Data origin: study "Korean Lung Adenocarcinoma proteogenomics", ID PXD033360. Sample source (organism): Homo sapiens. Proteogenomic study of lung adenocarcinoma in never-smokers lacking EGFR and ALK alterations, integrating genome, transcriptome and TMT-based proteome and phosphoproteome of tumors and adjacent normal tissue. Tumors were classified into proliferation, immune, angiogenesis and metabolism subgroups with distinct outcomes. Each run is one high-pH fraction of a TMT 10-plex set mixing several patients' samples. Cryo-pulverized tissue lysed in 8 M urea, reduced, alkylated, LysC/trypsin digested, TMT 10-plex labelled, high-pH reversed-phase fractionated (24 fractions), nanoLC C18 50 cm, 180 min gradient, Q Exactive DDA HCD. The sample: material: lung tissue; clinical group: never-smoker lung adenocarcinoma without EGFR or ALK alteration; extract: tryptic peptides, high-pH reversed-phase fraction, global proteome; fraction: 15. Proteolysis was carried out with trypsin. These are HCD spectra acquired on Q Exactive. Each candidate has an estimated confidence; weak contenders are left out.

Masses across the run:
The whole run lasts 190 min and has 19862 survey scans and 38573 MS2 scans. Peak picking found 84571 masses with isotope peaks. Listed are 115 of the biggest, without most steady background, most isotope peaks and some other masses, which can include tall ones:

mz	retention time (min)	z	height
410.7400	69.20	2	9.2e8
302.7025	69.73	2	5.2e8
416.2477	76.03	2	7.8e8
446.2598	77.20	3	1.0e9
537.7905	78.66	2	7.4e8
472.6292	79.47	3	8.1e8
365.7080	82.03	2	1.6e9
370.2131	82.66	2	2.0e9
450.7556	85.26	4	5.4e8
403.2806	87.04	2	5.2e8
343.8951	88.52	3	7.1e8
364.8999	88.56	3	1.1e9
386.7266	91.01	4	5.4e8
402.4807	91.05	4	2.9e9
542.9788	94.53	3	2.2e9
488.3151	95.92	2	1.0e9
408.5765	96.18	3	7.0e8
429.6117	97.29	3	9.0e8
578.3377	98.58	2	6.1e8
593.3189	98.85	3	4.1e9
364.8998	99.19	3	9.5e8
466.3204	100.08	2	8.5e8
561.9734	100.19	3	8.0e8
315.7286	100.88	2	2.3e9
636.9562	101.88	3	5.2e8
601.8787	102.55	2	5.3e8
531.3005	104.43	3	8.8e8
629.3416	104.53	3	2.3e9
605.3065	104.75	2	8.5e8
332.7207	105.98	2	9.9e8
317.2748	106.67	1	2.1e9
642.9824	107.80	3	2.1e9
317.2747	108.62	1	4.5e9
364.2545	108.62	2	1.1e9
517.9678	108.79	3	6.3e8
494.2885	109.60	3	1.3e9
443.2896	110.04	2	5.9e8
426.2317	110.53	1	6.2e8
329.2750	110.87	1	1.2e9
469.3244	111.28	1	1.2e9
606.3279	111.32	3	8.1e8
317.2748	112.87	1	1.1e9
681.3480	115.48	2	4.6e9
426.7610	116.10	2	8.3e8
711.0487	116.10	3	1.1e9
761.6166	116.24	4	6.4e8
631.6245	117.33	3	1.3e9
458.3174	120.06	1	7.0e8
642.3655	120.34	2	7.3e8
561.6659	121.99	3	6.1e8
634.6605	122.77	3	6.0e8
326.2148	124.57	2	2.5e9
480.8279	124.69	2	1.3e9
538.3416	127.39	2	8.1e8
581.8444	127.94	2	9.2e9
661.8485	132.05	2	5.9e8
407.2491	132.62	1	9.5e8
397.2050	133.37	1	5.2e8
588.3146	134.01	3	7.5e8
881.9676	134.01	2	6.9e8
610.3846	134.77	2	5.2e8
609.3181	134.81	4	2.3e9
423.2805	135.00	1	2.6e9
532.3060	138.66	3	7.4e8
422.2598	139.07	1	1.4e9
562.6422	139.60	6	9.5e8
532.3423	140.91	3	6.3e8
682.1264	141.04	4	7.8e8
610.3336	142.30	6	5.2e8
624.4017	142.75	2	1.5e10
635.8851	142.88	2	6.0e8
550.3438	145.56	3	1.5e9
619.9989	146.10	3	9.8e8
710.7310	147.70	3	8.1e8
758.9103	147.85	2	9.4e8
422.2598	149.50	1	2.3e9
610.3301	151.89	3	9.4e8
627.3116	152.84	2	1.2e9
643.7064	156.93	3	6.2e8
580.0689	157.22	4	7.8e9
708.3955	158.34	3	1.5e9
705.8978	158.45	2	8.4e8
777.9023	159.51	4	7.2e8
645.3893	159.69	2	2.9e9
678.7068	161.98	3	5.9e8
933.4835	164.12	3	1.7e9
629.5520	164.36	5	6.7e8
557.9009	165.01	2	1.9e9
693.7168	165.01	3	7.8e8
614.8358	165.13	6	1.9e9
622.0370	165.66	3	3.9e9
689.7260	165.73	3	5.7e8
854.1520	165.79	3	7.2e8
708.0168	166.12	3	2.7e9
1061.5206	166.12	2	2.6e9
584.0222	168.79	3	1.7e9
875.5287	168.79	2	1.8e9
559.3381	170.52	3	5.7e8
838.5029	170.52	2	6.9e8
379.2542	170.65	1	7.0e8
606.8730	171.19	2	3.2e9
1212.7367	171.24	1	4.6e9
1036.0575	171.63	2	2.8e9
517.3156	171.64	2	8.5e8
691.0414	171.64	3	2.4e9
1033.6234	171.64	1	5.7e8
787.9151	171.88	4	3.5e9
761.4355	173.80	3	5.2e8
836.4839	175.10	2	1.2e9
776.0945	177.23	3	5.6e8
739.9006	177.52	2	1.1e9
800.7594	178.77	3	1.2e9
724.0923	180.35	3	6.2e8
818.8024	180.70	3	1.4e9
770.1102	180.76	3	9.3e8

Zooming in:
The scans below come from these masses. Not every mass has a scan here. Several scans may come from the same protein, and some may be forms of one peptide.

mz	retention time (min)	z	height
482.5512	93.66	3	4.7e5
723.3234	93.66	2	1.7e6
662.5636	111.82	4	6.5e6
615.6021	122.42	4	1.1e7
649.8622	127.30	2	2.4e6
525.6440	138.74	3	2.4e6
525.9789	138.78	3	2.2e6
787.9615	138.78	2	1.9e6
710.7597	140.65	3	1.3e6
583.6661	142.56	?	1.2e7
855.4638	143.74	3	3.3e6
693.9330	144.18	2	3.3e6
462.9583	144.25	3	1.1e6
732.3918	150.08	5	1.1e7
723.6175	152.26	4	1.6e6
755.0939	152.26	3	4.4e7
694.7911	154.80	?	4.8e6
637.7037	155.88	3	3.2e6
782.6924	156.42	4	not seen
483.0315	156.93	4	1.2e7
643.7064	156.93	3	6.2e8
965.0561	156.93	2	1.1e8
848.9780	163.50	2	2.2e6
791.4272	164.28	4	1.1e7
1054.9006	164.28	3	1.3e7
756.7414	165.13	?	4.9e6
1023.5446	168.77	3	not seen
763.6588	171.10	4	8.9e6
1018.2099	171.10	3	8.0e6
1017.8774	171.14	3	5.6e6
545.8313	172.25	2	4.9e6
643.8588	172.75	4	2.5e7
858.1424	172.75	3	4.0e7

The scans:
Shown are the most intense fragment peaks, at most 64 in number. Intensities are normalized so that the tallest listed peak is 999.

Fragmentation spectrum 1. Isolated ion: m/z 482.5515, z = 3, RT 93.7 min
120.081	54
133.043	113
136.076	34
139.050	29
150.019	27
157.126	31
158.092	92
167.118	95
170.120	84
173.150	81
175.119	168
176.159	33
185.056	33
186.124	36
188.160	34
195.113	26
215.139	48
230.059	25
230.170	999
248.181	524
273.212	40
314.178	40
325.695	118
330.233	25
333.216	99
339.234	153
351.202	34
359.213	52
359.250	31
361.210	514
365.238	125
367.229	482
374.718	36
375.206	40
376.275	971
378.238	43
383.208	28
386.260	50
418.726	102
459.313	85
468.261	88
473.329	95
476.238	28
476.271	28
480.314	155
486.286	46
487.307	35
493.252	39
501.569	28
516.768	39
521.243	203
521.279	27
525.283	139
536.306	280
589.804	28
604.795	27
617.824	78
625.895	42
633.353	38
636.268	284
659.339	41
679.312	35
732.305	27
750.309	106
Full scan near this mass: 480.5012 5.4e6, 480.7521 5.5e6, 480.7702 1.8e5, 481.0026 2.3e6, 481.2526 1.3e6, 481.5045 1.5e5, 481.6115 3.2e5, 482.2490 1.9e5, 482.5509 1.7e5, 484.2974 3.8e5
Annotated peaks: y1 +K(tmt) 376.28 | y2 +C(cam) 536.31 | b1 +(tmt)-M 361.21 | b2 +C(cam) 521.24 | b3 +D 636.27 | b4 +N 750.31 | y1-17 359.25 | y3-17 679.31 | b4-18 732.31 | a1 333.22 | immonium C(cam) 133.04 | intact tag 230.17
ID: (tmt)-MC(cam)DNC(cam)C(cam)K(tmt)
Confidence: 0.98
Protein: ATP-dependent DNA helicase Q1 (RECQL, P46063)

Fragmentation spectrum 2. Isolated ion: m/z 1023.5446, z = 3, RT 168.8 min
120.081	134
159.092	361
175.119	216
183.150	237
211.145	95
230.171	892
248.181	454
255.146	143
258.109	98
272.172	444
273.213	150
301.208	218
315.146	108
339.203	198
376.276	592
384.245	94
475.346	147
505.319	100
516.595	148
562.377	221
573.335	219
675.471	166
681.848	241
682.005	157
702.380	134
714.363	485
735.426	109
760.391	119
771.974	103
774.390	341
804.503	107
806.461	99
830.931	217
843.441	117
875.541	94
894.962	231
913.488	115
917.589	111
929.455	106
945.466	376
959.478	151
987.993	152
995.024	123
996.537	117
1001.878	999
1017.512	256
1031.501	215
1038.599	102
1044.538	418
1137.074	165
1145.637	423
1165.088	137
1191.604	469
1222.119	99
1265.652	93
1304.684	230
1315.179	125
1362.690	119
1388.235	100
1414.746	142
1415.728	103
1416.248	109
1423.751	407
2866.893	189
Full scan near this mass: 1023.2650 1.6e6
Annotated peaks: y1 +K(tmt) 376.28 | y2 +V 475.35 | y3 +S 562.38 | y5 +EL 804.50 | y6 +L 917.59 | y11^2 771.97 | y18^2 1145.64 | b1 +(tmt)-A 301.21 | b2-64 384.25 | b5-64 714.36 | b8-64 929.46 | a1 273.21 | precursor-64^3 1001.88 | immonium F 120.08 | intact tag 230.17
ID: (tmt)-AM(ox)SQDGASQFQEVIRQELELSVK(tmt) via the M+1 peak
Confidence: 0.90
Protein: UTP--glucose-1-phosphate uridylyltransferase (UGP2, Q16851)

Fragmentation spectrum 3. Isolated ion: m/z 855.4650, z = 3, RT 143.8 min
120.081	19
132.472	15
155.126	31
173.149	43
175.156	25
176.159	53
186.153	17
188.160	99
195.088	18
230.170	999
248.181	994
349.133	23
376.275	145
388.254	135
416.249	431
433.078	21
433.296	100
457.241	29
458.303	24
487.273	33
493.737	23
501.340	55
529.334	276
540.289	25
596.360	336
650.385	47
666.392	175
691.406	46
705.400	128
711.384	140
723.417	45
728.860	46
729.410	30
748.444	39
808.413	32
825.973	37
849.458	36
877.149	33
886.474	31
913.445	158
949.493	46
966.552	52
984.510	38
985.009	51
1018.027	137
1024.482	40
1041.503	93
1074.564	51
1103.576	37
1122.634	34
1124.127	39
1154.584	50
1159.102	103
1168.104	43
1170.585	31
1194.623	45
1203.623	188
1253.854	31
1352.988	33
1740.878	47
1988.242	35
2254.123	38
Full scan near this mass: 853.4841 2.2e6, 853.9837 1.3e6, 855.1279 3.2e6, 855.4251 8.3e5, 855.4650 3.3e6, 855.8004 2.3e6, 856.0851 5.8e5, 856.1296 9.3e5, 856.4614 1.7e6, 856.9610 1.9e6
Annotated peaks: no assignments
ID: no confident match

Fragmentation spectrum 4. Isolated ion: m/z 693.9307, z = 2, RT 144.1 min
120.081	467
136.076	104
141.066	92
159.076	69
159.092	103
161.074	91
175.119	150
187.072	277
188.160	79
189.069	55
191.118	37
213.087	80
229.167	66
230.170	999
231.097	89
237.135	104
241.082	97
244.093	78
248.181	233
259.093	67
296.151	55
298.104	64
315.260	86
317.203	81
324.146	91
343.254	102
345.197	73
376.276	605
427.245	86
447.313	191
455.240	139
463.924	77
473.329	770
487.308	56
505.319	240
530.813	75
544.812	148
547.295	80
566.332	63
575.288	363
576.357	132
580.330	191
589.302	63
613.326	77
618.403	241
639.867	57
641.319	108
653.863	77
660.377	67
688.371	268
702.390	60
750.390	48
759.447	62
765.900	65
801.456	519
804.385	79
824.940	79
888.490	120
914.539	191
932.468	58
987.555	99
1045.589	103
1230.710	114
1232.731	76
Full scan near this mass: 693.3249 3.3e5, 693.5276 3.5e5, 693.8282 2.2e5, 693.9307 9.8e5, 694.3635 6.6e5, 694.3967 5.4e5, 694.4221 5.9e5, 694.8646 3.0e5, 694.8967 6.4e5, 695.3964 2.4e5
Annotated peaks: y1 +K(tmt) 376.28 | y2 +P 473.33 | b1 +(tmt)-S 317.20 | b3 +EE 575.29 | b4 +I 688.37 | b5 +L 801.46 | b6 +I 914.54 | a3 547.30 | a4 660.38 | intact tag 230.17
ID: (tmt)-SEEILIPK(tmt)
Confidence: 0.98
Protein: Zinc finger CCCH domain-containing protein 7A (ZC3H7A, Q8IWR0)

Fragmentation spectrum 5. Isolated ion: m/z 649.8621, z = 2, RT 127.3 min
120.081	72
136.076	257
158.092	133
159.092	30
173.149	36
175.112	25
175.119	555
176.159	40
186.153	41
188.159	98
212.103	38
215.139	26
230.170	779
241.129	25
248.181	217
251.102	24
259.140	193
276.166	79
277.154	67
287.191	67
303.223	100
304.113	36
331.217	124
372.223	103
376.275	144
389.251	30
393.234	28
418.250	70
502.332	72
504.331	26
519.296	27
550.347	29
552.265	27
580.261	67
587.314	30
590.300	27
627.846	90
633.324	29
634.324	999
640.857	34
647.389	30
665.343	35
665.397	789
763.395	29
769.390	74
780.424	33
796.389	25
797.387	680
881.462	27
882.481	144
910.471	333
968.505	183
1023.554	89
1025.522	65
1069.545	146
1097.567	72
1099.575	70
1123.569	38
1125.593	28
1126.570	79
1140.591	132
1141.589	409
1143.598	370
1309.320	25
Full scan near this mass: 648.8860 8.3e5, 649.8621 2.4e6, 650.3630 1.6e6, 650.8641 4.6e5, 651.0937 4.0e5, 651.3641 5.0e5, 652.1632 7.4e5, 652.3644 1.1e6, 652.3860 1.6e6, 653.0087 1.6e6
Annotated peaks: y1 +R 175.12 | y2 +T 276.17 | y3 +L 389.25 | y4 +L 502.33 | y5 +Y 665.40 | y6 +D 780.42 | y8 +ST 968.51 | b1 +(tmt)-T 331.22 | b2 +S 418.25 | b3 +T 519.30 | b4 +D 634.32 | b5 +Y 797.39 | b6 +L 910.47 | b7 +L 1023.55 | y1-17 158.09 | y2-17 259.14 | y3-17 372.22 | y5-18 647.39 | y6-17 763.40 | a1 303.22 | a5 769.39 | a6 882.48 | precursor-18^2 640.86 | internal LT 215.14 | internal YL 277.15 | internal STD 304.11 | immonium Y 136.08 | intact tag 230.17
ID: (tmt)-TSTDYLLTR
Confidence: 0.99
Protein: Protein mab-21-like 4 (MAB21L4, Q08AI8)

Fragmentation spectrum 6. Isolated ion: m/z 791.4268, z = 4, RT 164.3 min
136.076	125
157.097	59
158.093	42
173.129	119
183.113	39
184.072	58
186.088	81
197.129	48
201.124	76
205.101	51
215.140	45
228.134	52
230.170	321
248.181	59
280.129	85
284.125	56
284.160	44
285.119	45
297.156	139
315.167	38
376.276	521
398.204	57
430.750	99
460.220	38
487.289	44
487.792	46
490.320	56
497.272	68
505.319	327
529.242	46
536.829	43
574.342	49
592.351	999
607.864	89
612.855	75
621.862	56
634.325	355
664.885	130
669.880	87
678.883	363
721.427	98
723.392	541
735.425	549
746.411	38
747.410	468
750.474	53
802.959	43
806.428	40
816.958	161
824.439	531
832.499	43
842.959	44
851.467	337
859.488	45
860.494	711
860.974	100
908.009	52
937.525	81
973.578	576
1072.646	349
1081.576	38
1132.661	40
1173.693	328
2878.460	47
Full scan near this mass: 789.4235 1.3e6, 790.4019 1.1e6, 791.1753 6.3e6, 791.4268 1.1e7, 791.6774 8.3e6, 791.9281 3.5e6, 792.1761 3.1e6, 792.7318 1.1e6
Annotated peaks: y1 +K(tmt) 376.28 | y2 +E 505.32 | y3 +S 592.35 | y4 +M 723.39 | y5 +T 824.44 | y6 +L 937.53 | y8 +GS 1081.58 | b4 634.33 | b5 +L 747.41 | b6 +L 860.49 | b7 +L 973.58 | b8 +V 1072.65 | y3-18 574.34 | y5-18 806.43 | a6 832.50 | internal NA-28 158.09 | internal SL-28 173.13 | internal SL-18 183.11 | internal NA 186.09 | internal LT-18 197.13 | internal SL 201.12 | internal LT 215.14 | internal NL 228.13 | internal SNL-18 297.16 | internal SNL 315.17 | immonium Y 136.08 | intact tag 230.17
ID: (tmt)-TTSDLLLVM(ox)SNLYSLNAGSLTMSEK(tmt)
Confidence: 0.90
Protein: UTP--glucose-1-phosphate uridylyltransferase (UGP2, Q16851)

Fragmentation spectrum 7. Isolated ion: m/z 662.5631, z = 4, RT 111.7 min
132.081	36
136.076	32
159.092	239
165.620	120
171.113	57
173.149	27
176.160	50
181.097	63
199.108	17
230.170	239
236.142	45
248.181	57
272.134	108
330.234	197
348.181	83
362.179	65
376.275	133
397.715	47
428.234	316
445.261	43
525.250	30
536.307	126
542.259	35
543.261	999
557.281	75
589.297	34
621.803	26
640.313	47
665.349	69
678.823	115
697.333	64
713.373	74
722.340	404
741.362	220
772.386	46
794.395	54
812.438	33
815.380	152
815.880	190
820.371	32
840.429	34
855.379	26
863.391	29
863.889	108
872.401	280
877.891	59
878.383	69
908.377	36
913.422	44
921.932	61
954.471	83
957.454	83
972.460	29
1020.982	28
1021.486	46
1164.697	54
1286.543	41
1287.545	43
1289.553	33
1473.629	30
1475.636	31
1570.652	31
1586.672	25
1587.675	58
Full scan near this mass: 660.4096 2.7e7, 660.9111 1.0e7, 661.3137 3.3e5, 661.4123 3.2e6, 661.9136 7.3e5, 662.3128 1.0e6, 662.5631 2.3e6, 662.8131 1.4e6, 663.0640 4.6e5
Annotated peaks: y1 +K(tmt) 376.28 | y2 +C(cam) 536.31 | y3 +E 665.35 | y4 +E 794.40 | y5 +Y 957.45 | y6^2 +R 557.28 | y7^2 +E 621.80 | y8^2 +N 678.82 | y9^2 +S 722.34 | y10^2 +W 815.38 | y11^2 +N 872.40 | y12^2 +V 921.93 | y13^2 +T 972.46 | y14^2 +P 1020.98 | y11-18^2 863.39 | y11-17^2 863.89 | y12-17^2 913.42 | b2-64 428.23 | b3-64 543.26 | b4-64 640.31 | b5-64 741.36 | b6-64 840.43 | b7-64 954.47 | immonium Y 136.08 | immonium W 159.09 | intact tag 230.17 | y10^2 iso1 815.88 | y14^2 iso1 1021.49
ID: (tmt)-M(ox)DDPTVNWSNERYEEC(cam)K(tmt)
Confidence: 0.90
Protein: Eukaryotic peptide chain release factor GTP-binding subunit ERF3A (GSPT1, P15170)

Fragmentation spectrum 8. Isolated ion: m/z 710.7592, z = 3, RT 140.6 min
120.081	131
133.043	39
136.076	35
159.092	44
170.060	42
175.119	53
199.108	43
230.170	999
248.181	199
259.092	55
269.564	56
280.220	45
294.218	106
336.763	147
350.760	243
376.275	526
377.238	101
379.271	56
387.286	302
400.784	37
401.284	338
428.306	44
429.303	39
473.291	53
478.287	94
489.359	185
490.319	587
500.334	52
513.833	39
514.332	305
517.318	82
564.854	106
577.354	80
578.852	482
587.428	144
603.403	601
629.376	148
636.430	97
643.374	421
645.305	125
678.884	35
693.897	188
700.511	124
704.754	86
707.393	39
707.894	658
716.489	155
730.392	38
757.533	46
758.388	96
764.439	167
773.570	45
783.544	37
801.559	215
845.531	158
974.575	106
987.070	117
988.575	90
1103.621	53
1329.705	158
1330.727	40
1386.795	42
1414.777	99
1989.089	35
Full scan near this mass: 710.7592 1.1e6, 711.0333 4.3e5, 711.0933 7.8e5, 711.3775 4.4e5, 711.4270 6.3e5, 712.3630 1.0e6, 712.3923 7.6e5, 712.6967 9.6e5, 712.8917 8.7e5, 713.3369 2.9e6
Annotated peaks: y1 +K(tmt) 376.28 | y2 +N 490.32 | y3 +L 603.40 | y4 +I 716.49 | y5 +E 845.53 | y6 +E 974.58 | y7 +E 1103.62 | y9 +PE 1329.71 | b1 +(tmt)-K(tmt) 587.43 | b1^2 294.22 | b2 +L 700.51 | b2^2 350.76 | b3 +T 801.56 | b3^2 401.28 | b5^2 +PE 514.33 | b6^2 +E 578.85 | b7^2 +E 643.37 | b8 +E 1414.78 | b8^2 707.89 | b9^2 +I 764.44 | y2-17 473.29 | b3-18 783.54 | a3 773.57 | a8 1386.80 | precursor-18^3 704.75 | internal TP 199.11 | internal EE 259.09 | intact tag 230.17
ID: (tmt)-K(tmt)LTPEEEEILNK(tmt)
Confidence: 0.99
Protein: Small ribosomal subunit protein eS8 (RPS8, P62241)

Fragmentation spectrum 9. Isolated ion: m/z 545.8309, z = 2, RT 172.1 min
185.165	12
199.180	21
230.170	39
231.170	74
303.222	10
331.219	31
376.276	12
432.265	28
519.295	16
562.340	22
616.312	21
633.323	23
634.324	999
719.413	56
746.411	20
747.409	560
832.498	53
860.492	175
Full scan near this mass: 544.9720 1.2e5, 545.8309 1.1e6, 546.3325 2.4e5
Relative to scan 6, this peptide measures about 2072.03 Da lighter. Recurring here: that scan's b4, b5 and b6.
Annotated peaks: y2 +LV 231.17 | b1 +(tmt)-T 331.22 | b2 +T 432.27 | b3 +S 519.30 | b4 +D 634.32 | b5 +L 747.41 | b6 +L 860.49 | b4-18 616.31 | a1 303.22 | a5 719.41 | a6 832.50 | intact tag 230.17
ID: (tmt)-TTSDLLLV
Confidence: 0.99
Protein: UTP--glucose-1-phosphate uridylyltransferase (UGP2, Q16851)

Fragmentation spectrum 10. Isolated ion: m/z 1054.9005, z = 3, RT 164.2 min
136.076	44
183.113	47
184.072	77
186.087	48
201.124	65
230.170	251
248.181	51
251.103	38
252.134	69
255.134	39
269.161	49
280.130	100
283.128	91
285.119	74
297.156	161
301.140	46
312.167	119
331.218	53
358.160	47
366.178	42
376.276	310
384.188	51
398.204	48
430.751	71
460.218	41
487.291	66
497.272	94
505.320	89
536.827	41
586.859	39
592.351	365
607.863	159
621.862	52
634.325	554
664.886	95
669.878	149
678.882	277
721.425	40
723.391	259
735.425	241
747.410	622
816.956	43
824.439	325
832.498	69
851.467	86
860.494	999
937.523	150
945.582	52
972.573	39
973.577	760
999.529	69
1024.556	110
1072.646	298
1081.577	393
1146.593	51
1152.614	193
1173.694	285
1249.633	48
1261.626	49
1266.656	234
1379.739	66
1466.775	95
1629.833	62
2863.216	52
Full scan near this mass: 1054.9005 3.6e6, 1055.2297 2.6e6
The same neutral mass as scan 6, in a different charge state and at about the same time. The peaks in common include scan 6's b8, y1, y2, y3, y4, y5, y6 and y8.
Annotated peaks: y1 +K(tmt) 376.28 | y2 +E 505.32 | y3 +S 592.35 | y4 +M 723.39 | y5 +T 824.44 | y6 +L 937.52 | y7 +S 1024.56 | y8 +G 1081.58 | y9 +A 1152.61 | y10 +N 1266.66 | y11 +L 1379.74 | y12 +S 1466.78 | y13 +Y 1629.83 | b1 +(tmt)-T 331.22 | b4 +TSD 634.33 | b5 +L 747.41 | b6 +L 860.49 | b7 +L 973.58 | b8 +V 1072.65 | y10-17 1249.63 | a6 832.50 | a7 945.58 | internal SL-18 183.11 | internal NA 186.09 | internal SL 201.12 | internal YS 251.10 | immonium Y 136.08 | intact tag 230.17
ID: (tmt)-TTSDLLLVM(ox)SNLYSLNAGSLTMSEK(tmt)
Confidence: 0.90
Protein: UTP--glucose-1-phosphate uridylyltransferase (UGP2, Q16851)

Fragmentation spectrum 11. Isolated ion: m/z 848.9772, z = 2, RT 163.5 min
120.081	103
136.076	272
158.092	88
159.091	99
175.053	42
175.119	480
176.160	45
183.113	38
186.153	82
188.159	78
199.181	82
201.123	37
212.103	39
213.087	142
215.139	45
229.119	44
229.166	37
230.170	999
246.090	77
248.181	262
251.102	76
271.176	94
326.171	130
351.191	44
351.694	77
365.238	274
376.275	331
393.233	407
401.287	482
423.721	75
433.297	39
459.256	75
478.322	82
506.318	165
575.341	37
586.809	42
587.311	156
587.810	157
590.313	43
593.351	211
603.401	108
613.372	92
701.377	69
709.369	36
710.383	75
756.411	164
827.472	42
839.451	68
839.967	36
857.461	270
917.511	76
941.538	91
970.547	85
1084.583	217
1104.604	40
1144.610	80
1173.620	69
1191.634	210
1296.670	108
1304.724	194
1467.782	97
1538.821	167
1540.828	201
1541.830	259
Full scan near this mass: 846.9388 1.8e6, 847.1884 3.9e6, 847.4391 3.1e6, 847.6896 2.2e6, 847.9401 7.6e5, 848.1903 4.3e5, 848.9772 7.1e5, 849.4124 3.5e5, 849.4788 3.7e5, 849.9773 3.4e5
Annotated peaks: y1 +R 175.12 | y3 +LI 401.29 | y5 +PD 613.37 | y8 +TLN 941.54 | y9 +Y 1104.60 | y10 +S 1191.63 | y11 +L 1304.72 | b1 +(tmt)-Y 393.23 | b2 +L 506.32 | b3 +S 593.35 | b4 +Y 756.41 | b5 +T 857.46 | b6 +L 970.55 | b7 +N 1084.58 | b9 +PD 1296.67 | y1-17 158.09 | y2-17 271.18 | y6-17 710.38 | y10-18 1173.62 | y10-18^2 587.31 | y10-17^2 587.81 | b3-18 575.34 | b5-18 839.45 | a1 365.24 | a2 478.32 | precursor-18^2 839.97 | internal LS-18 183.11 | internal LS 201.12 | internal NP 212.10 | internal PD 213.09 | internal TL 215.14 | internal DL 229.12 | internal SY 251.10 | internal PDL 326.17 | immonium Y 136.08 | intact tag 230.17
ID: (tmt)-YLSYTLNPDLIR
Confidence: 0.99
Protein: Aminopeptidase N (ANPEP, P15144)

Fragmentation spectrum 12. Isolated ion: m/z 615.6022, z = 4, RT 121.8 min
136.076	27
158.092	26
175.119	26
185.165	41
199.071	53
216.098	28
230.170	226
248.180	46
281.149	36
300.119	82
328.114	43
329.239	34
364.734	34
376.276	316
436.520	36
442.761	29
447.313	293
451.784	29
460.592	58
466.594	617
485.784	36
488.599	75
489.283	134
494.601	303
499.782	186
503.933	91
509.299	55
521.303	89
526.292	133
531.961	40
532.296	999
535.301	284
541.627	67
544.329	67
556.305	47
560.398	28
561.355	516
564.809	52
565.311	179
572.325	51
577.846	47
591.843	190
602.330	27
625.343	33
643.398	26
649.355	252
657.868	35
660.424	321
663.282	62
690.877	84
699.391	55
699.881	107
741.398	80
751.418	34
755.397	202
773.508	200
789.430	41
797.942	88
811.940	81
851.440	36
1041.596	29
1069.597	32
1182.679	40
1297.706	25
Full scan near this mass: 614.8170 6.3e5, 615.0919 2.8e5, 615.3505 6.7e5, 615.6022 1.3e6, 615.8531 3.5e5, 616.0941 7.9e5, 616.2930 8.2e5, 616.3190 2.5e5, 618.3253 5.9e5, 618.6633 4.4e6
Annotated peaks: y1 +K(tmt) 376.28 | y2 +A 447.31 | y3 +N 561.36 | y4 +V 660.42 | y5 +I 773.51 | b5^2 442.76 | b6^2 +N 499.78 | b7 +A 1069.60 | b7^2 535.30 | b8 +I 1182.68 | b8^2 591.84 | b9 +D 1297.71 | b9^2 649.36 | y3-17 544.33 | y4-17 643.40 | b7-18^2 526.29 | a7 1041.60 | intact tag 230.17
ID: (tmt)-RLQEQNAIDM(ox)EIIVNAK(tmt)
Confidence: 0.90
Protein: UTP--glucose-1-phosphate uridylyltransferase (UGP2, Q16851)

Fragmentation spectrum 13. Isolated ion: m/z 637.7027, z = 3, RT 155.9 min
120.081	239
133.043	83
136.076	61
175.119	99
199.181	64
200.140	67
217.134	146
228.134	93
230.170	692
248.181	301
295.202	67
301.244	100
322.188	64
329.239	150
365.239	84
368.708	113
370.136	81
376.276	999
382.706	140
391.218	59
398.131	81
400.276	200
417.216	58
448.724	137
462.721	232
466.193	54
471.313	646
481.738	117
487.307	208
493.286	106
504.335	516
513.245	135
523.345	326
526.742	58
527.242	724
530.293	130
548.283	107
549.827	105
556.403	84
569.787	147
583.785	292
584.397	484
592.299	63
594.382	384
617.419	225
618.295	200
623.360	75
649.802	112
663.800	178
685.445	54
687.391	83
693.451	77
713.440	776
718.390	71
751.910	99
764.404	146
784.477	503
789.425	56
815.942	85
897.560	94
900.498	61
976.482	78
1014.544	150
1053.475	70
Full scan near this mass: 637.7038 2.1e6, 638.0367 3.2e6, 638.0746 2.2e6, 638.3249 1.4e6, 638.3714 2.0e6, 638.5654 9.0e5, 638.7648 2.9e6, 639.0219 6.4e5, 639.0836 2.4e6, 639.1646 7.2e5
Annotated peaks: y1 +K(tmt) 376.28 | y2 +Q 504.34 | y3 +L 617.42 | y6 +D(-h2o)GE 900.50 | y7 +N 1014.54 | b1 +(tmt)-V 329.24 | b2 +A 400.28 | b3 +A 471.31 | b4 +I 584.40 | b5 +E 713.44 | b6 +A 784.48 | b7 +L 897.56 | y2-17 487.31 | a1 301.24 | a4 556.40 | a5 685.45 | internal LN-28 200.14 | internal LN 228.13 | internal ND(-h2o)GE 398.13 | intact tag 230.17
ID: (tmt)-VAAIEALND(-h2o)GELQK(tmt)
Confidence: 0.55
Also possible: (tmt)-VAAIEALNDGE(-h2o)LQK(tmt), probability 0.35
Protein: Putative protein FAM10A4 (ST13P4, Q8IZP2) (or a close relative)

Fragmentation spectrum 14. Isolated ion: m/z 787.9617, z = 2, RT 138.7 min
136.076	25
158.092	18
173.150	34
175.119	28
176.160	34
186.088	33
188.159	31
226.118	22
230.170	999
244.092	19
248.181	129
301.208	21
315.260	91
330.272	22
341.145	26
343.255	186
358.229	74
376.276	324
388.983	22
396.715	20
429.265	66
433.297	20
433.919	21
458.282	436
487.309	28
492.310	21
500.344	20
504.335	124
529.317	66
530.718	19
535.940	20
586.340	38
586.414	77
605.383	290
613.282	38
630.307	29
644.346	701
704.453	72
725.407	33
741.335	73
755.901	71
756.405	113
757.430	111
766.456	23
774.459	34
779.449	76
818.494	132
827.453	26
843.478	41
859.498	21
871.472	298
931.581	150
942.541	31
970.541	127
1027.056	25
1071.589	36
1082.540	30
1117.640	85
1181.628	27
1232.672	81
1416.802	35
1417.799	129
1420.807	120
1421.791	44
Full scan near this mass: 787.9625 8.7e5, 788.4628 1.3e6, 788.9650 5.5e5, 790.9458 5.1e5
Annotated peaks: y1 +K(tmt) 376.28 | y2 +Q 504.34 | y3 +T 605.38 | y4 +V 704.45 | y5 +N 818.49 | y6 +I 931.58 | y8 +AD 1117.64 | y9 +D 1232.67 | b1 +(tmt)-I 343.26 | b2 +D 458.28 | b3 +A 529.32 | b4 +D 644.35 | b5 +I 757.43 | b6 +N 871.47 | b7 +V 970.54 | b8 +T 1071.59 | y2-17 487.31 | b9-18 1181.63 | a1 315.26 | a6 843.48 | a7 942.54 | precursor-17^2 779.45 | intact tag 230.17
ID: (tmt)-IDADINVTQK(tmt)
Confidence: 0.99
Protein: Isoform 2 of Rab-like protein 2A (RABL2A, Q9UBK7-2)

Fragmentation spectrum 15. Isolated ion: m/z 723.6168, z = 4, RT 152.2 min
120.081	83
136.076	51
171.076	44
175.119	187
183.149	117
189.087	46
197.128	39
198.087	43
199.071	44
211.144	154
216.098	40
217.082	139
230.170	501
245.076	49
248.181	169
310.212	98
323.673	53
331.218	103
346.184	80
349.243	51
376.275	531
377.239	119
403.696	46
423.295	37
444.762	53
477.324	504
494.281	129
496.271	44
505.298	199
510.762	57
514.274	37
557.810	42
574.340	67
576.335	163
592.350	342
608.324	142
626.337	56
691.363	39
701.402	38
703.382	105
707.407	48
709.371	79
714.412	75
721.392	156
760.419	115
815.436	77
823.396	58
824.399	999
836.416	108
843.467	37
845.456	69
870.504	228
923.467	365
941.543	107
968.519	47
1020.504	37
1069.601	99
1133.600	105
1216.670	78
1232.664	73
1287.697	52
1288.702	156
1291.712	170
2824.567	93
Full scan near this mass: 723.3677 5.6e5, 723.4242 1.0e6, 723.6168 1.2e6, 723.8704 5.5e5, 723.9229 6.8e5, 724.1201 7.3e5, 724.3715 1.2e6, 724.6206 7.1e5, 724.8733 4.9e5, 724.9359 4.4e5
Annotated peaks: y1 +K(tmt) 376.28 | y2 +T 477.32 | y3 +D 592.35 | y4 +E 721.39 | y5 +D 836.42 | b1 +(tmt)-T 331.22 | b2 +Y 494.28 | b3 +N 608.32 | b4 +T 709.37 | b5 +D 824.40 | b6 +V 923.47 | b8 +PL 1133.60 | b9 +V 1232.66 | y3-18 574.34 | y4-18 703.38 | b4-18 691.36 | internal PL-28 183.15 | internal TD-28 189.09 | internal VP 197.13 | internal NT-18 198.09 | internal TD-18 199.07 | internal PL 211.14 | internal NT 216.10 | internal TD 217.08 | internal DE 245.08 | internal VPL 310.21 | internal PLVL 423.30 | immonium F 120.08 | immonium Y 136.08 | intact tag 230.17
ID: (tmt)-TYNTDVPLVLM(ox)NSFNTDEDTK(tmt)
Confidence: 0.99
Protein: UTP--glucose-1-phosphate uridylyltransferase (UGP2, Q16851)

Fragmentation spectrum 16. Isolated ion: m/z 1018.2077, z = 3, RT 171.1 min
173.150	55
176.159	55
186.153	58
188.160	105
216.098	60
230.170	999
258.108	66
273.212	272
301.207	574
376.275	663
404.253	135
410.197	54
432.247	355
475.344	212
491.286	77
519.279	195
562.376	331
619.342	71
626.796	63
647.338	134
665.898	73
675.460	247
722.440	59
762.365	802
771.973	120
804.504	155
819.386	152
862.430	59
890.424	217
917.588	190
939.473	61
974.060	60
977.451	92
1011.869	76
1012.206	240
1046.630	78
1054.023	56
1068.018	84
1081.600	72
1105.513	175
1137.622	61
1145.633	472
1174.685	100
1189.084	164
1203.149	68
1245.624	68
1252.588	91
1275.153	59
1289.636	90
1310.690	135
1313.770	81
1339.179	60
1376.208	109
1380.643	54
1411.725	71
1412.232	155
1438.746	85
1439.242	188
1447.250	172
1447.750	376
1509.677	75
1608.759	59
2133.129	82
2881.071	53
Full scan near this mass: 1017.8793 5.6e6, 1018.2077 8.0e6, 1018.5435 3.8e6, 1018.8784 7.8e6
Annotated peaks: y1 +K(tmt) 376.28 | y2 +V 475.34 | y3 +S 562.38 | y4 +L 675.46 | y5 +E 804.50 | y6 +L 917.59 | y7 +E 1046.63 | y8 +Q 1174.69 | y9^2 +R 665.90 | y10^2 +I 722.44 | y11^2 +V 771.97 | y14^2 +FQE 974.06 | y16^2 +SQ 1081.60 | y18^2 +GA 1145.63 | y19^2 +D 1203.15 | y21^2 +SQ 1310.69 | y22^2 +M 1376.21 | b1 +(tmt)-A 301.21 | b2 +M 432.25 | b3 +S 519.28 | b4 +Q 647.34 | b5 +D 762.37 | b6 +G 819.39 | b7 +A 890.42 | b8 +S 977.45 | b9 +Q 1105.51 | b10 +F 1252.59 | b11 +Q 1380.64 | b12 +E 1509.68 | b13 +V 1608.76 | b15^2 +IR 939.47 | b17^2 +QE 1068.02 | b19^2 +LE 1189.08 | b20^2 +L 1245.62 | y9-17 1313.77 | a1 273.21 | a2 404.25 | a3 491.29 | a4 619.34 | a7 862.43 | precursor-18^3 1011.87 | precursor-17^3 1012.21 | internal SQ 216.10 | internal QE 258.11 | intact tag 230.17
ID: (tmt)-AMSQDGASQFQEVIRQELELSVK(tmt) via the M+1 peak
Confidence: 0.99
Protein: UTP--glucose-1-phosphate uridylyltransferase (UGP2, Q16851)

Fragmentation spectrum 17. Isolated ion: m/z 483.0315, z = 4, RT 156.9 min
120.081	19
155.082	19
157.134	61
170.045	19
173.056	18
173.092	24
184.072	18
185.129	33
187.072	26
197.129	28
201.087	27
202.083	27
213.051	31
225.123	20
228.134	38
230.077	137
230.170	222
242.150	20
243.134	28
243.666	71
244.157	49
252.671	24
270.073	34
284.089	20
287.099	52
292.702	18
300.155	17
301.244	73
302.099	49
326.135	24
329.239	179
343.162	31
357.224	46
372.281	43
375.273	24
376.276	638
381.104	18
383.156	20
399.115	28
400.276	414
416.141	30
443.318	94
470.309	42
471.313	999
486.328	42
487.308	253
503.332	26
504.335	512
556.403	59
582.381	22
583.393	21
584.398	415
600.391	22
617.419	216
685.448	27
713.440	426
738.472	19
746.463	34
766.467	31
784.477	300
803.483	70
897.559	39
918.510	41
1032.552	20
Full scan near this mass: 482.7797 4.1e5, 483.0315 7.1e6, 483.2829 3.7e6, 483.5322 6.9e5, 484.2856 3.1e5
Annotated peaks: y1 +K(tmt) 376.28 | y2 +Q 504.34 | y2^2 252.67 | y3 +L 617.42 | y4 +E 746.46 | y5 +G 803.48 | y6 +D 918.51 | y7 +N 1032.55 | b1 +(tmt)-V 329.24 | b2 +A 400.28 | b3 +A 471.31 | b4 +I 584.40 | b5 +E 713.44 | b6 +A 784.48 | b7 +L 897.56 | y2-17 487.31 | y2-17^2 244.16 | y3-17 600.39 | b6-18 766.47 | a1 301.24 | a2 372.28 | a3 443.32 | a4 556.40 | a5 685.45 | internal AI-28 157.13 | internal DG 173.06 | internal EA-28 173.09 | internal AI 185.13 | internal GE 187.07 | internal EA 201.09 | internal ND-28 202.08 | internal IE-18 225.12 | internal LN 228.13 | internal ND 230.08 | internal LQ 242.15 | internal IE 243.13 | internal DGE-18 284.09 | internal NDG 287.10 | internal GEL 300.16 | internal DGE 302.10 | internal LND 343.16 | internal NDGE 416.14 | intact tag 230.17
ID: (tmt)-VAAIEALNDGELQK(tmt)
Confidence: 0.99
Protein: Putative protein FAM10A4 (ST13P4, Q8IZP2) (or a close relative)

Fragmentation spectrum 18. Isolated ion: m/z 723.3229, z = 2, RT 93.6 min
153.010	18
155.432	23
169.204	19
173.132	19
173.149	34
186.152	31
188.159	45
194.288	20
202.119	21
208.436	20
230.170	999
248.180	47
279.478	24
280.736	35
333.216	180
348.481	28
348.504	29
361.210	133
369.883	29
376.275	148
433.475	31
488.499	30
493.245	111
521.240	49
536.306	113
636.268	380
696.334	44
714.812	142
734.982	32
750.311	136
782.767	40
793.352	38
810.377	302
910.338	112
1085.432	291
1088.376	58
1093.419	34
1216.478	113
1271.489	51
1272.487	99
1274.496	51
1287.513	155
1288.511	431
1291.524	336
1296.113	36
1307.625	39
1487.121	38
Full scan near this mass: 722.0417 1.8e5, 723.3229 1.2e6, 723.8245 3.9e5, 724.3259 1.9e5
Same neutral mass as scan 1, at another charge and at about the same time. Shared peaks include scan 1's b1, b2, b3, b4, y1 and y2.
Annotated peaks: y1 +K(tmt) 376.28 | y2 +C(cam) 536.31 | y3 +C(cam) 696.33 | y4 +N 810.38 | y6 +C(cam)D 1085.43 | b1 +(tmt)-M 361.21 | b2 +C(cam) 521.24 | b3 +D 636.27 | b4 +N 750.31 | b5 +C(cam) 910.34 | y4-17 793.35 | a1 333.22 | a2 493.25 | precursor-17^2 714.81 | intact tag 230.17
ID: (tmt)-MC(cam)DNC(cam)C(cam)K(tmt)
Confidence: 0.99
Protein: ATP-dependent DNA helicase Q1 (RECQL, P46063)

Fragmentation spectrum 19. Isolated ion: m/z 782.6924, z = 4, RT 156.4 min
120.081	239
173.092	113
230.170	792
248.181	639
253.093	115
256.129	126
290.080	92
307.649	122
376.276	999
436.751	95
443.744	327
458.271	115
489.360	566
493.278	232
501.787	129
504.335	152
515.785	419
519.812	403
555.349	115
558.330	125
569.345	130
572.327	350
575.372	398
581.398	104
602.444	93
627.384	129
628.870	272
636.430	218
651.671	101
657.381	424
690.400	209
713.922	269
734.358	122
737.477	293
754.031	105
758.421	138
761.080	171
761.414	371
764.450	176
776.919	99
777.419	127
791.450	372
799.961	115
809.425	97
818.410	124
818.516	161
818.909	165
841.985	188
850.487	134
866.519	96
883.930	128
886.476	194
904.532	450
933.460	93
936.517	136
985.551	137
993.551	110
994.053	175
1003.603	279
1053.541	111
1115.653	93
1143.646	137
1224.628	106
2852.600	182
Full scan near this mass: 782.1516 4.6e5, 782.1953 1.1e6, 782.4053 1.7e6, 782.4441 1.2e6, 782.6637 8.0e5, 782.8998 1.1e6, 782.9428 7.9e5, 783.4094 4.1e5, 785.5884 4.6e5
Annotated peaks: y1 +K(tmt) 376.28 | y2 +Q 504.34 | y3 +A 575.37 | y4 +D 690.40 | y5 +T 791.45 | y6 +L 904.53 | y7 +V 1003.60 | b5^2 436.75 | b7^2 +AS 515.79 | b8 +L 1143.65 | b8^2 572.33 | b9^2 +I 628.87 | b10^2 +G 657.38 | b11^2 +L 713.92 | b12^2 +T 764.45 | b13^2 +A 799.96 | b14^2 +T 850.49 | b17^2 +ATN 993.55 | a8 1115.65 | internal TA 173.09 | immonium F 120.08 | intact tag 230.17 | b17^2 iso1 994.05
ID: (tmt)-RQFPNASLIGLTATATNHVLTDAQK(tmt) via the M+2 peak
Confidence: 0.95
Protein: ATP-dependent DNA helicase Q1 (RECQL, P46063)

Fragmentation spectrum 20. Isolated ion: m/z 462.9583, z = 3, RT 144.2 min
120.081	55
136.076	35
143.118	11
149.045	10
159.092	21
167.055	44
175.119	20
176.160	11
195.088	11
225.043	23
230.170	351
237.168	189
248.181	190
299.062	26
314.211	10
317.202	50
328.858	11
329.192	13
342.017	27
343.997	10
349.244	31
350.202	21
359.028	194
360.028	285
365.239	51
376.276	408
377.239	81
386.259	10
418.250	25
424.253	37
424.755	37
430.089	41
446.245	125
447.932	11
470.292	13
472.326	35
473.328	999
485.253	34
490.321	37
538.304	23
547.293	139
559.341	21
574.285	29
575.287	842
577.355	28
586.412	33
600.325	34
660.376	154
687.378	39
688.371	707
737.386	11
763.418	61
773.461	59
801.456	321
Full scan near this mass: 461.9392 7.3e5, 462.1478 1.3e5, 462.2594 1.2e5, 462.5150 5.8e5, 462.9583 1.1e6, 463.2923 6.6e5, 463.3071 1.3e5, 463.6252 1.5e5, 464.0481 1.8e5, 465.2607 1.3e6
Same neutral mass as scan 4, in a different charge state and at about the same time. The peaks in common include that scan's b1, b3, b4, b5, y1 and y2.
Annotated peaks: y1 +K(tmt) 376.28 | y2 +P 473.33 | y2^2 237.17 | y3 +I 586.41 | b1 +(tmt)-S 317.20 | b2 +E 446.25 | b3 +E 575.29 | b4 +I 688.37 | b5 +L 801.46 | a2 418.25 | a3 547.29 | a4 660.38 | a5 773.46 | intact tag 230.17
ID: (tmt)-SEEILIPK(tmt)
Confidence: 0.99
Protein: Zinc finger CCCH domain-containing protein 7A (ZC3H7A, Q8IWR0)

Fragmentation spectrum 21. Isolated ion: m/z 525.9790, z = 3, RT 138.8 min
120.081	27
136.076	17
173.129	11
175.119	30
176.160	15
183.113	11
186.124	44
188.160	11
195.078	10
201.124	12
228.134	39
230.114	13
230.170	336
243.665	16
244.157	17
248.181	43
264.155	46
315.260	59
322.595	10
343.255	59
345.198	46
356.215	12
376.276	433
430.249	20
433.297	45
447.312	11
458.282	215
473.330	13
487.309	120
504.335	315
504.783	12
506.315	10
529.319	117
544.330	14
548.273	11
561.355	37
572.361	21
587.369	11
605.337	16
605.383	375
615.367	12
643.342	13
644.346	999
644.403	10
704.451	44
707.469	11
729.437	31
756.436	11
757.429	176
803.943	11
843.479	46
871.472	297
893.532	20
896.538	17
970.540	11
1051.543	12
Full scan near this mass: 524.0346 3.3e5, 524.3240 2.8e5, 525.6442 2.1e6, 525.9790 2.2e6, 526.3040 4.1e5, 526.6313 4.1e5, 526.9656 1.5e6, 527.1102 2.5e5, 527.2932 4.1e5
Annotated peaks: y1 +K(tmt) 376.28 | y2 +Q 504.34 | y3 +T 605.38 | y4 +V 704.45 | b1 +(tmt)-I 343.26 | b2 +D 458.28 | b3 +A 529.32 | b4 +D 644.35 | b5 +I 757.43 | b6 +N 871.47 | b7 +V 970.54 | y2-17 487.31 | y2-17^2 244.16 | y3-18 587.37 | a1 315.26 | a5 729.44 | a6 843.48 | internal VT-28 173.13 | internal VT-18 183.11 | internal VT 201.12 | internal IN 228.13 | internal TQ 230.11 | intact tag 230.17
ID: (tmt)-IDADINVTQK(tmt) via the M+1 peak
Confidence: 0.99
Protein: Isoform 2 of Rab-like protein 2A (RABL2A, Q9UBK7-2)

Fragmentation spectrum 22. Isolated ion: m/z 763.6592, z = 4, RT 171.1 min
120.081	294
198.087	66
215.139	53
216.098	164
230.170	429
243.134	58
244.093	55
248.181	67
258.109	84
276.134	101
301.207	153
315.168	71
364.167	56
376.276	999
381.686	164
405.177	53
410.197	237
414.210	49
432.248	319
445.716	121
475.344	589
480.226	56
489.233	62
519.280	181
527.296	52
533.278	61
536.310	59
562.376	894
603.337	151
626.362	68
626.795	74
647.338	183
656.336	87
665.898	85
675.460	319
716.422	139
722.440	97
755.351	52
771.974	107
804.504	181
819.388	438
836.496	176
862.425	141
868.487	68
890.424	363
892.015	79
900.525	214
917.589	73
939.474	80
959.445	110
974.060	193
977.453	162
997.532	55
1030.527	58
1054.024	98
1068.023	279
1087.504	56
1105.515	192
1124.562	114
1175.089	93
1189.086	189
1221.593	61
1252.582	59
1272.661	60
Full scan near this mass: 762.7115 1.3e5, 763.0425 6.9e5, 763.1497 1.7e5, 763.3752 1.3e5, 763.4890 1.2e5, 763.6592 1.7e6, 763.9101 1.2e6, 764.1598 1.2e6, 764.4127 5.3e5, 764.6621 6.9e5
Annotated peaks: y1 +K(tmt) 376.28 | y2 +V 475.34 | y3 +S 562.38 | y4 +L 675.46 | y5 +E 804.50 | y6 +L 917.59 | y9^2 +RQE 665.90 | y10^2 +I 722.44 | y11^2 +V 771.97 | y12^2 +E 836.50 | y13^2 +Q 900.53 | y14^2 +F 974.06 | b1 +(tmt)-A 301.21 | b2 +M 432.25 | b3 +S 519.28 | b4 +Q 647.34 | b6 +DG 819.39 | b7 +A 890.42 | b8 +S 977.45 | b9 +Q 1105.52 | b10 +F 1252.58 | b15^2 939.47 | b17^2 +QE 1068.02 | b18^2 +L 1124.56 | b19^2 +E 1189.09 | y13-17^2 892.02 | b8-18 959.45 | b9-18 1087.50 | a7 862.43 | internal SQ-18 198.09 | internal EL-28 215.14 | internal SQ 216.10 | internal EL 243.13 | internal QD 244.09 | internal QE 258.11 | internal QF 276.13 | internal FQE 405.18 | internal RQE 414.21 | internal IRQE 527.30 | immonium F 120.08 | intact tag 230.17
ID: (tmt)-AMSQDGASQFQEVIRQELELSVK(tmt)
Confidence: 0.99
Protein: UTP--glucose-1-phosphate uridylyltransferase (UGP2, Q16851)

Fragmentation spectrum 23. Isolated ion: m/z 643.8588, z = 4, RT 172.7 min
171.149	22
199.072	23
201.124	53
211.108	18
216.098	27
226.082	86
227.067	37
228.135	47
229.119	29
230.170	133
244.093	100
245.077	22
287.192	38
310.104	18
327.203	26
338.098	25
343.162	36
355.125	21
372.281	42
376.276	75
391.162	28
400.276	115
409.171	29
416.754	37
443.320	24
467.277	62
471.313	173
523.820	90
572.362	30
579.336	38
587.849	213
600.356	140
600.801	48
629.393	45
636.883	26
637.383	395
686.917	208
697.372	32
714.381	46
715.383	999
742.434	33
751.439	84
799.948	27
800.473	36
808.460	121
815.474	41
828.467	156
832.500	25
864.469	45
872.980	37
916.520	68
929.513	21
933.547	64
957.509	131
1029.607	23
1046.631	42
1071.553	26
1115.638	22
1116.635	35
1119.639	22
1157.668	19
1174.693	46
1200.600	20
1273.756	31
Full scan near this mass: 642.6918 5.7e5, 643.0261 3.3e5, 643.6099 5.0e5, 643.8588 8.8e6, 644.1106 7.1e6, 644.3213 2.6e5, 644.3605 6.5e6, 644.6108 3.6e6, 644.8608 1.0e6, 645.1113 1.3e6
Annotated peaks: y1 +K(tmt) 376.28 | y4 +WNR 832.50 | y4^2 416.75 | y5 +T 933.55 | y5^2 467.28 | y6 +I 1046.63 | y6^2 523.82 | y7 +Q 1174.69 | y7^2 587.85 | y8 +V 1273.76 | y8^2 637.38 | y9^2 +V 686.92 | y10^2 +E 751.44 | y11^2 +N 808.46 | y12^2 +E 872.98 | b1 +(tmt)-G 287.19 | b2 +L 400.28 | b3 +A 471.31 | b4 +E 600.36 | b5 +D 715.38 | b6 +I 828.47 | b7 +E 957.51 | b8 +N 1071.55 | b9 +E 1200.60 | y3-17 629.39 | y4-17 815.47 | y5-17 916.52 | y6-17 1029.61 | y7-17 1157.67 | y7-17^2 579.34 | y10-18^2 742.43 | y11-17^2 799.95 | y12-17^2 864.47 | b5-18 697.37 | a2 372.28 | a3 443.32 | a4 572.36 | a6 800.47 | a7 929.51 | internal DI-28 201.12 | internal EN-28 216.10 | internal EN-18 226.08 | internal ED-18 227.07 | internal VQ 228.14 | internal DI 229.12 | internal EN 244.09 | internal ED 245.08 | internal VVQ 327.20 | internal NEV 343.16 | intact tag 230.17
ID: (tmt)-GLAEDIENEVVQITWNRK(tmt)
Confidence: 0.99
Protein: 116 kDa U5 small nuclear ribonucleoprotein component (EFTUD2, Q15029)

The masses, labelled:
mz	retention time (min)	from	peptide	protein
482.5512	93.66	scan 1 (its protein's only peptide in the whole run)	(tmt)-MC(cam)DNC(cam)C(cam)K(tmt)	RECQL (rests on one peptide)
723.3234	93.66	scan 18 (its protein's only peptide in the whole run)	(tmt)-MC(cam)DNC(cam)C(cam)K(tmt)	RECQL (rests on one peptide)
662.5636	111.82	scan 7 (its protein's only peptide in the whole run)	(tmt)-M(ox)DDPTVNWSNERYEEC(cam)K(tmt)	GSPT1 (rests on one peptide)
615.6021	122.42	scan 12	(tmt)-RLQEQNAIDM(ox)EIIVNAK(tmt)	UGP2
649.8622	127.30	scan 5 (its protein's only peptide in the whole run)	(tmt)-TSTDYLLTR	MAB21L4 (rests on one peptide)
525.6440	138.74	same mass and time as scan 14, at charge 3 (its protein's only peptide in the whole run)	(tmt)-IDADINVTQK(tmt)	RABL2A (rests on one peptide)
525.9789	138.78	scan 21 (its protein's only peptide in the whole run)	(tmt)-IDADINVTQK(tmt) via the M+1 peak	RABL2A (rests on one peptide)
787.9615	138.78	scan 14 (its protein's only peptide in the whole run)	(tmt)-IDADINVTQK(tmt)	RABL2A (rests on one peptide)
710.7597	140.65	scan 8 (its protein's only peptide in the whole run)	(tmt)-K(tmt)LTPEEEEILNK(tmt)	RPS8 (rests on one peptide)
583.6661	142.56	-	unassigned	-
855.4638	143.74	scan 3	unassigned	-
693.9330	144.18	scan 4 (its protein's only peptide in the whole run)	(tmt)-SEEILIPK(tmt)	ZC3H7A (rests on one peptide)
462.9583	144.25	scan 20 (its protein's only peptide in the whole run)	(tmt)-SEEILIPK(tmt)	ZC3H7A (rests on one peptide)
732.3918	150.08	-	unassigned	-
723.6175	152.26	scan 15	(tmt)-TYNTDVPLVLM(ox)NSFNTDEDTK(tmt)	UGP2
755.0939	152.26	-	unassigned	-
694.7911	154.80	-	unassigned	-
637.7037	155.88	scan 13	(tmt)-VAAIEALND(-h2o)GELQK(tmt) (site uncertain)	ST13P4 (or a close relative)
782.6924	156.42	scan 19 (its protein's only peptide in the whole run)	(tmt)-RQFPNASLIGLTATATNHVLTDAQK(tmt) via the M+2 peak	RECQL (rests on one peptide)
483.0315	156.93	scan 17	(tmt)-VAAIEALNDGELQK(tmt)	ST13P4 (or a close relative)
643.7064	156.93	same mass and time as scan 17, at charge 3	(tmt)-VAAIEALNDGELQK(tmt)	ST13P4 (or a close relative)
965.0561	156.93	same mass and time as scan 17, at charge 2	(tmt)-VAAIEALNDGELQK(tmt)	ST13P4 (or a close relative)
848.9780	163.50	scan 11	(tmt)-YLSYTLNPDLIR	ANPEP
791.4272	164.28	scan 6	(tmt)-TTSDLLLVM(ox)SNLYSLNAGSLTMSEK(tmt)	UGP2
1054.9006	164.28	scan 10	(tmt)-TTSDLLLVM(ox)SNLYSLNAGSLTMSEK(tmt)	UGP2
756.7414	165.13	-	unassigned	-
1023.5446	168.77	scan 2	(tmt)-AM(ox)SQDGASQFQEVIRQELELSVK(tmt) via the M+1 peak	UGP2
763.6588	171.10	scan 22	(tmt)-AMSQDGASQFQEVIRQELELSVK(tmt)	UGP2
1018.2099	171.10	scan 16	(tmt)-AMSQDGASQFQEVIRQELELSVK(tmt) via the M+1 peak	UGP2
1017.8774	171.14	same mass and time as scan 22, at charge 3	(tmt)-AMSQDGASQFQEVIRQELELSVK(tmt)	UGP2
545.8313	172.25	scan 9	(tmt)-TTSDLLLV	UGP2
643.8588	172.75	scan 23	(tmt)-GLAEDIENEVVQITWNRK(tmt)	EFTUD2
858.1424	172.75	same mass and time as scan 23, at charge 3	(tmt)-GLAEDIENEVVQITWNRK(tmt)	EFTUD2

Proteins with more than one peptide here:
- Scans 1, 18 and 19: 2 peptides of ATP-dependent DNA helicase Q1 (RECQL, P46063). These scans cover residues 243-267 and 474-480 of its 649 residues.
- Scans 2, 6, 9, 10, 12, 15, 16 and 22: 5 peptides of UTP--glucose-1-phosphate uridylyltransferase (UGP2, Q16851). These scans cover residues 11-33, 152-172, 341-357 and 397-421 of its 508 residues.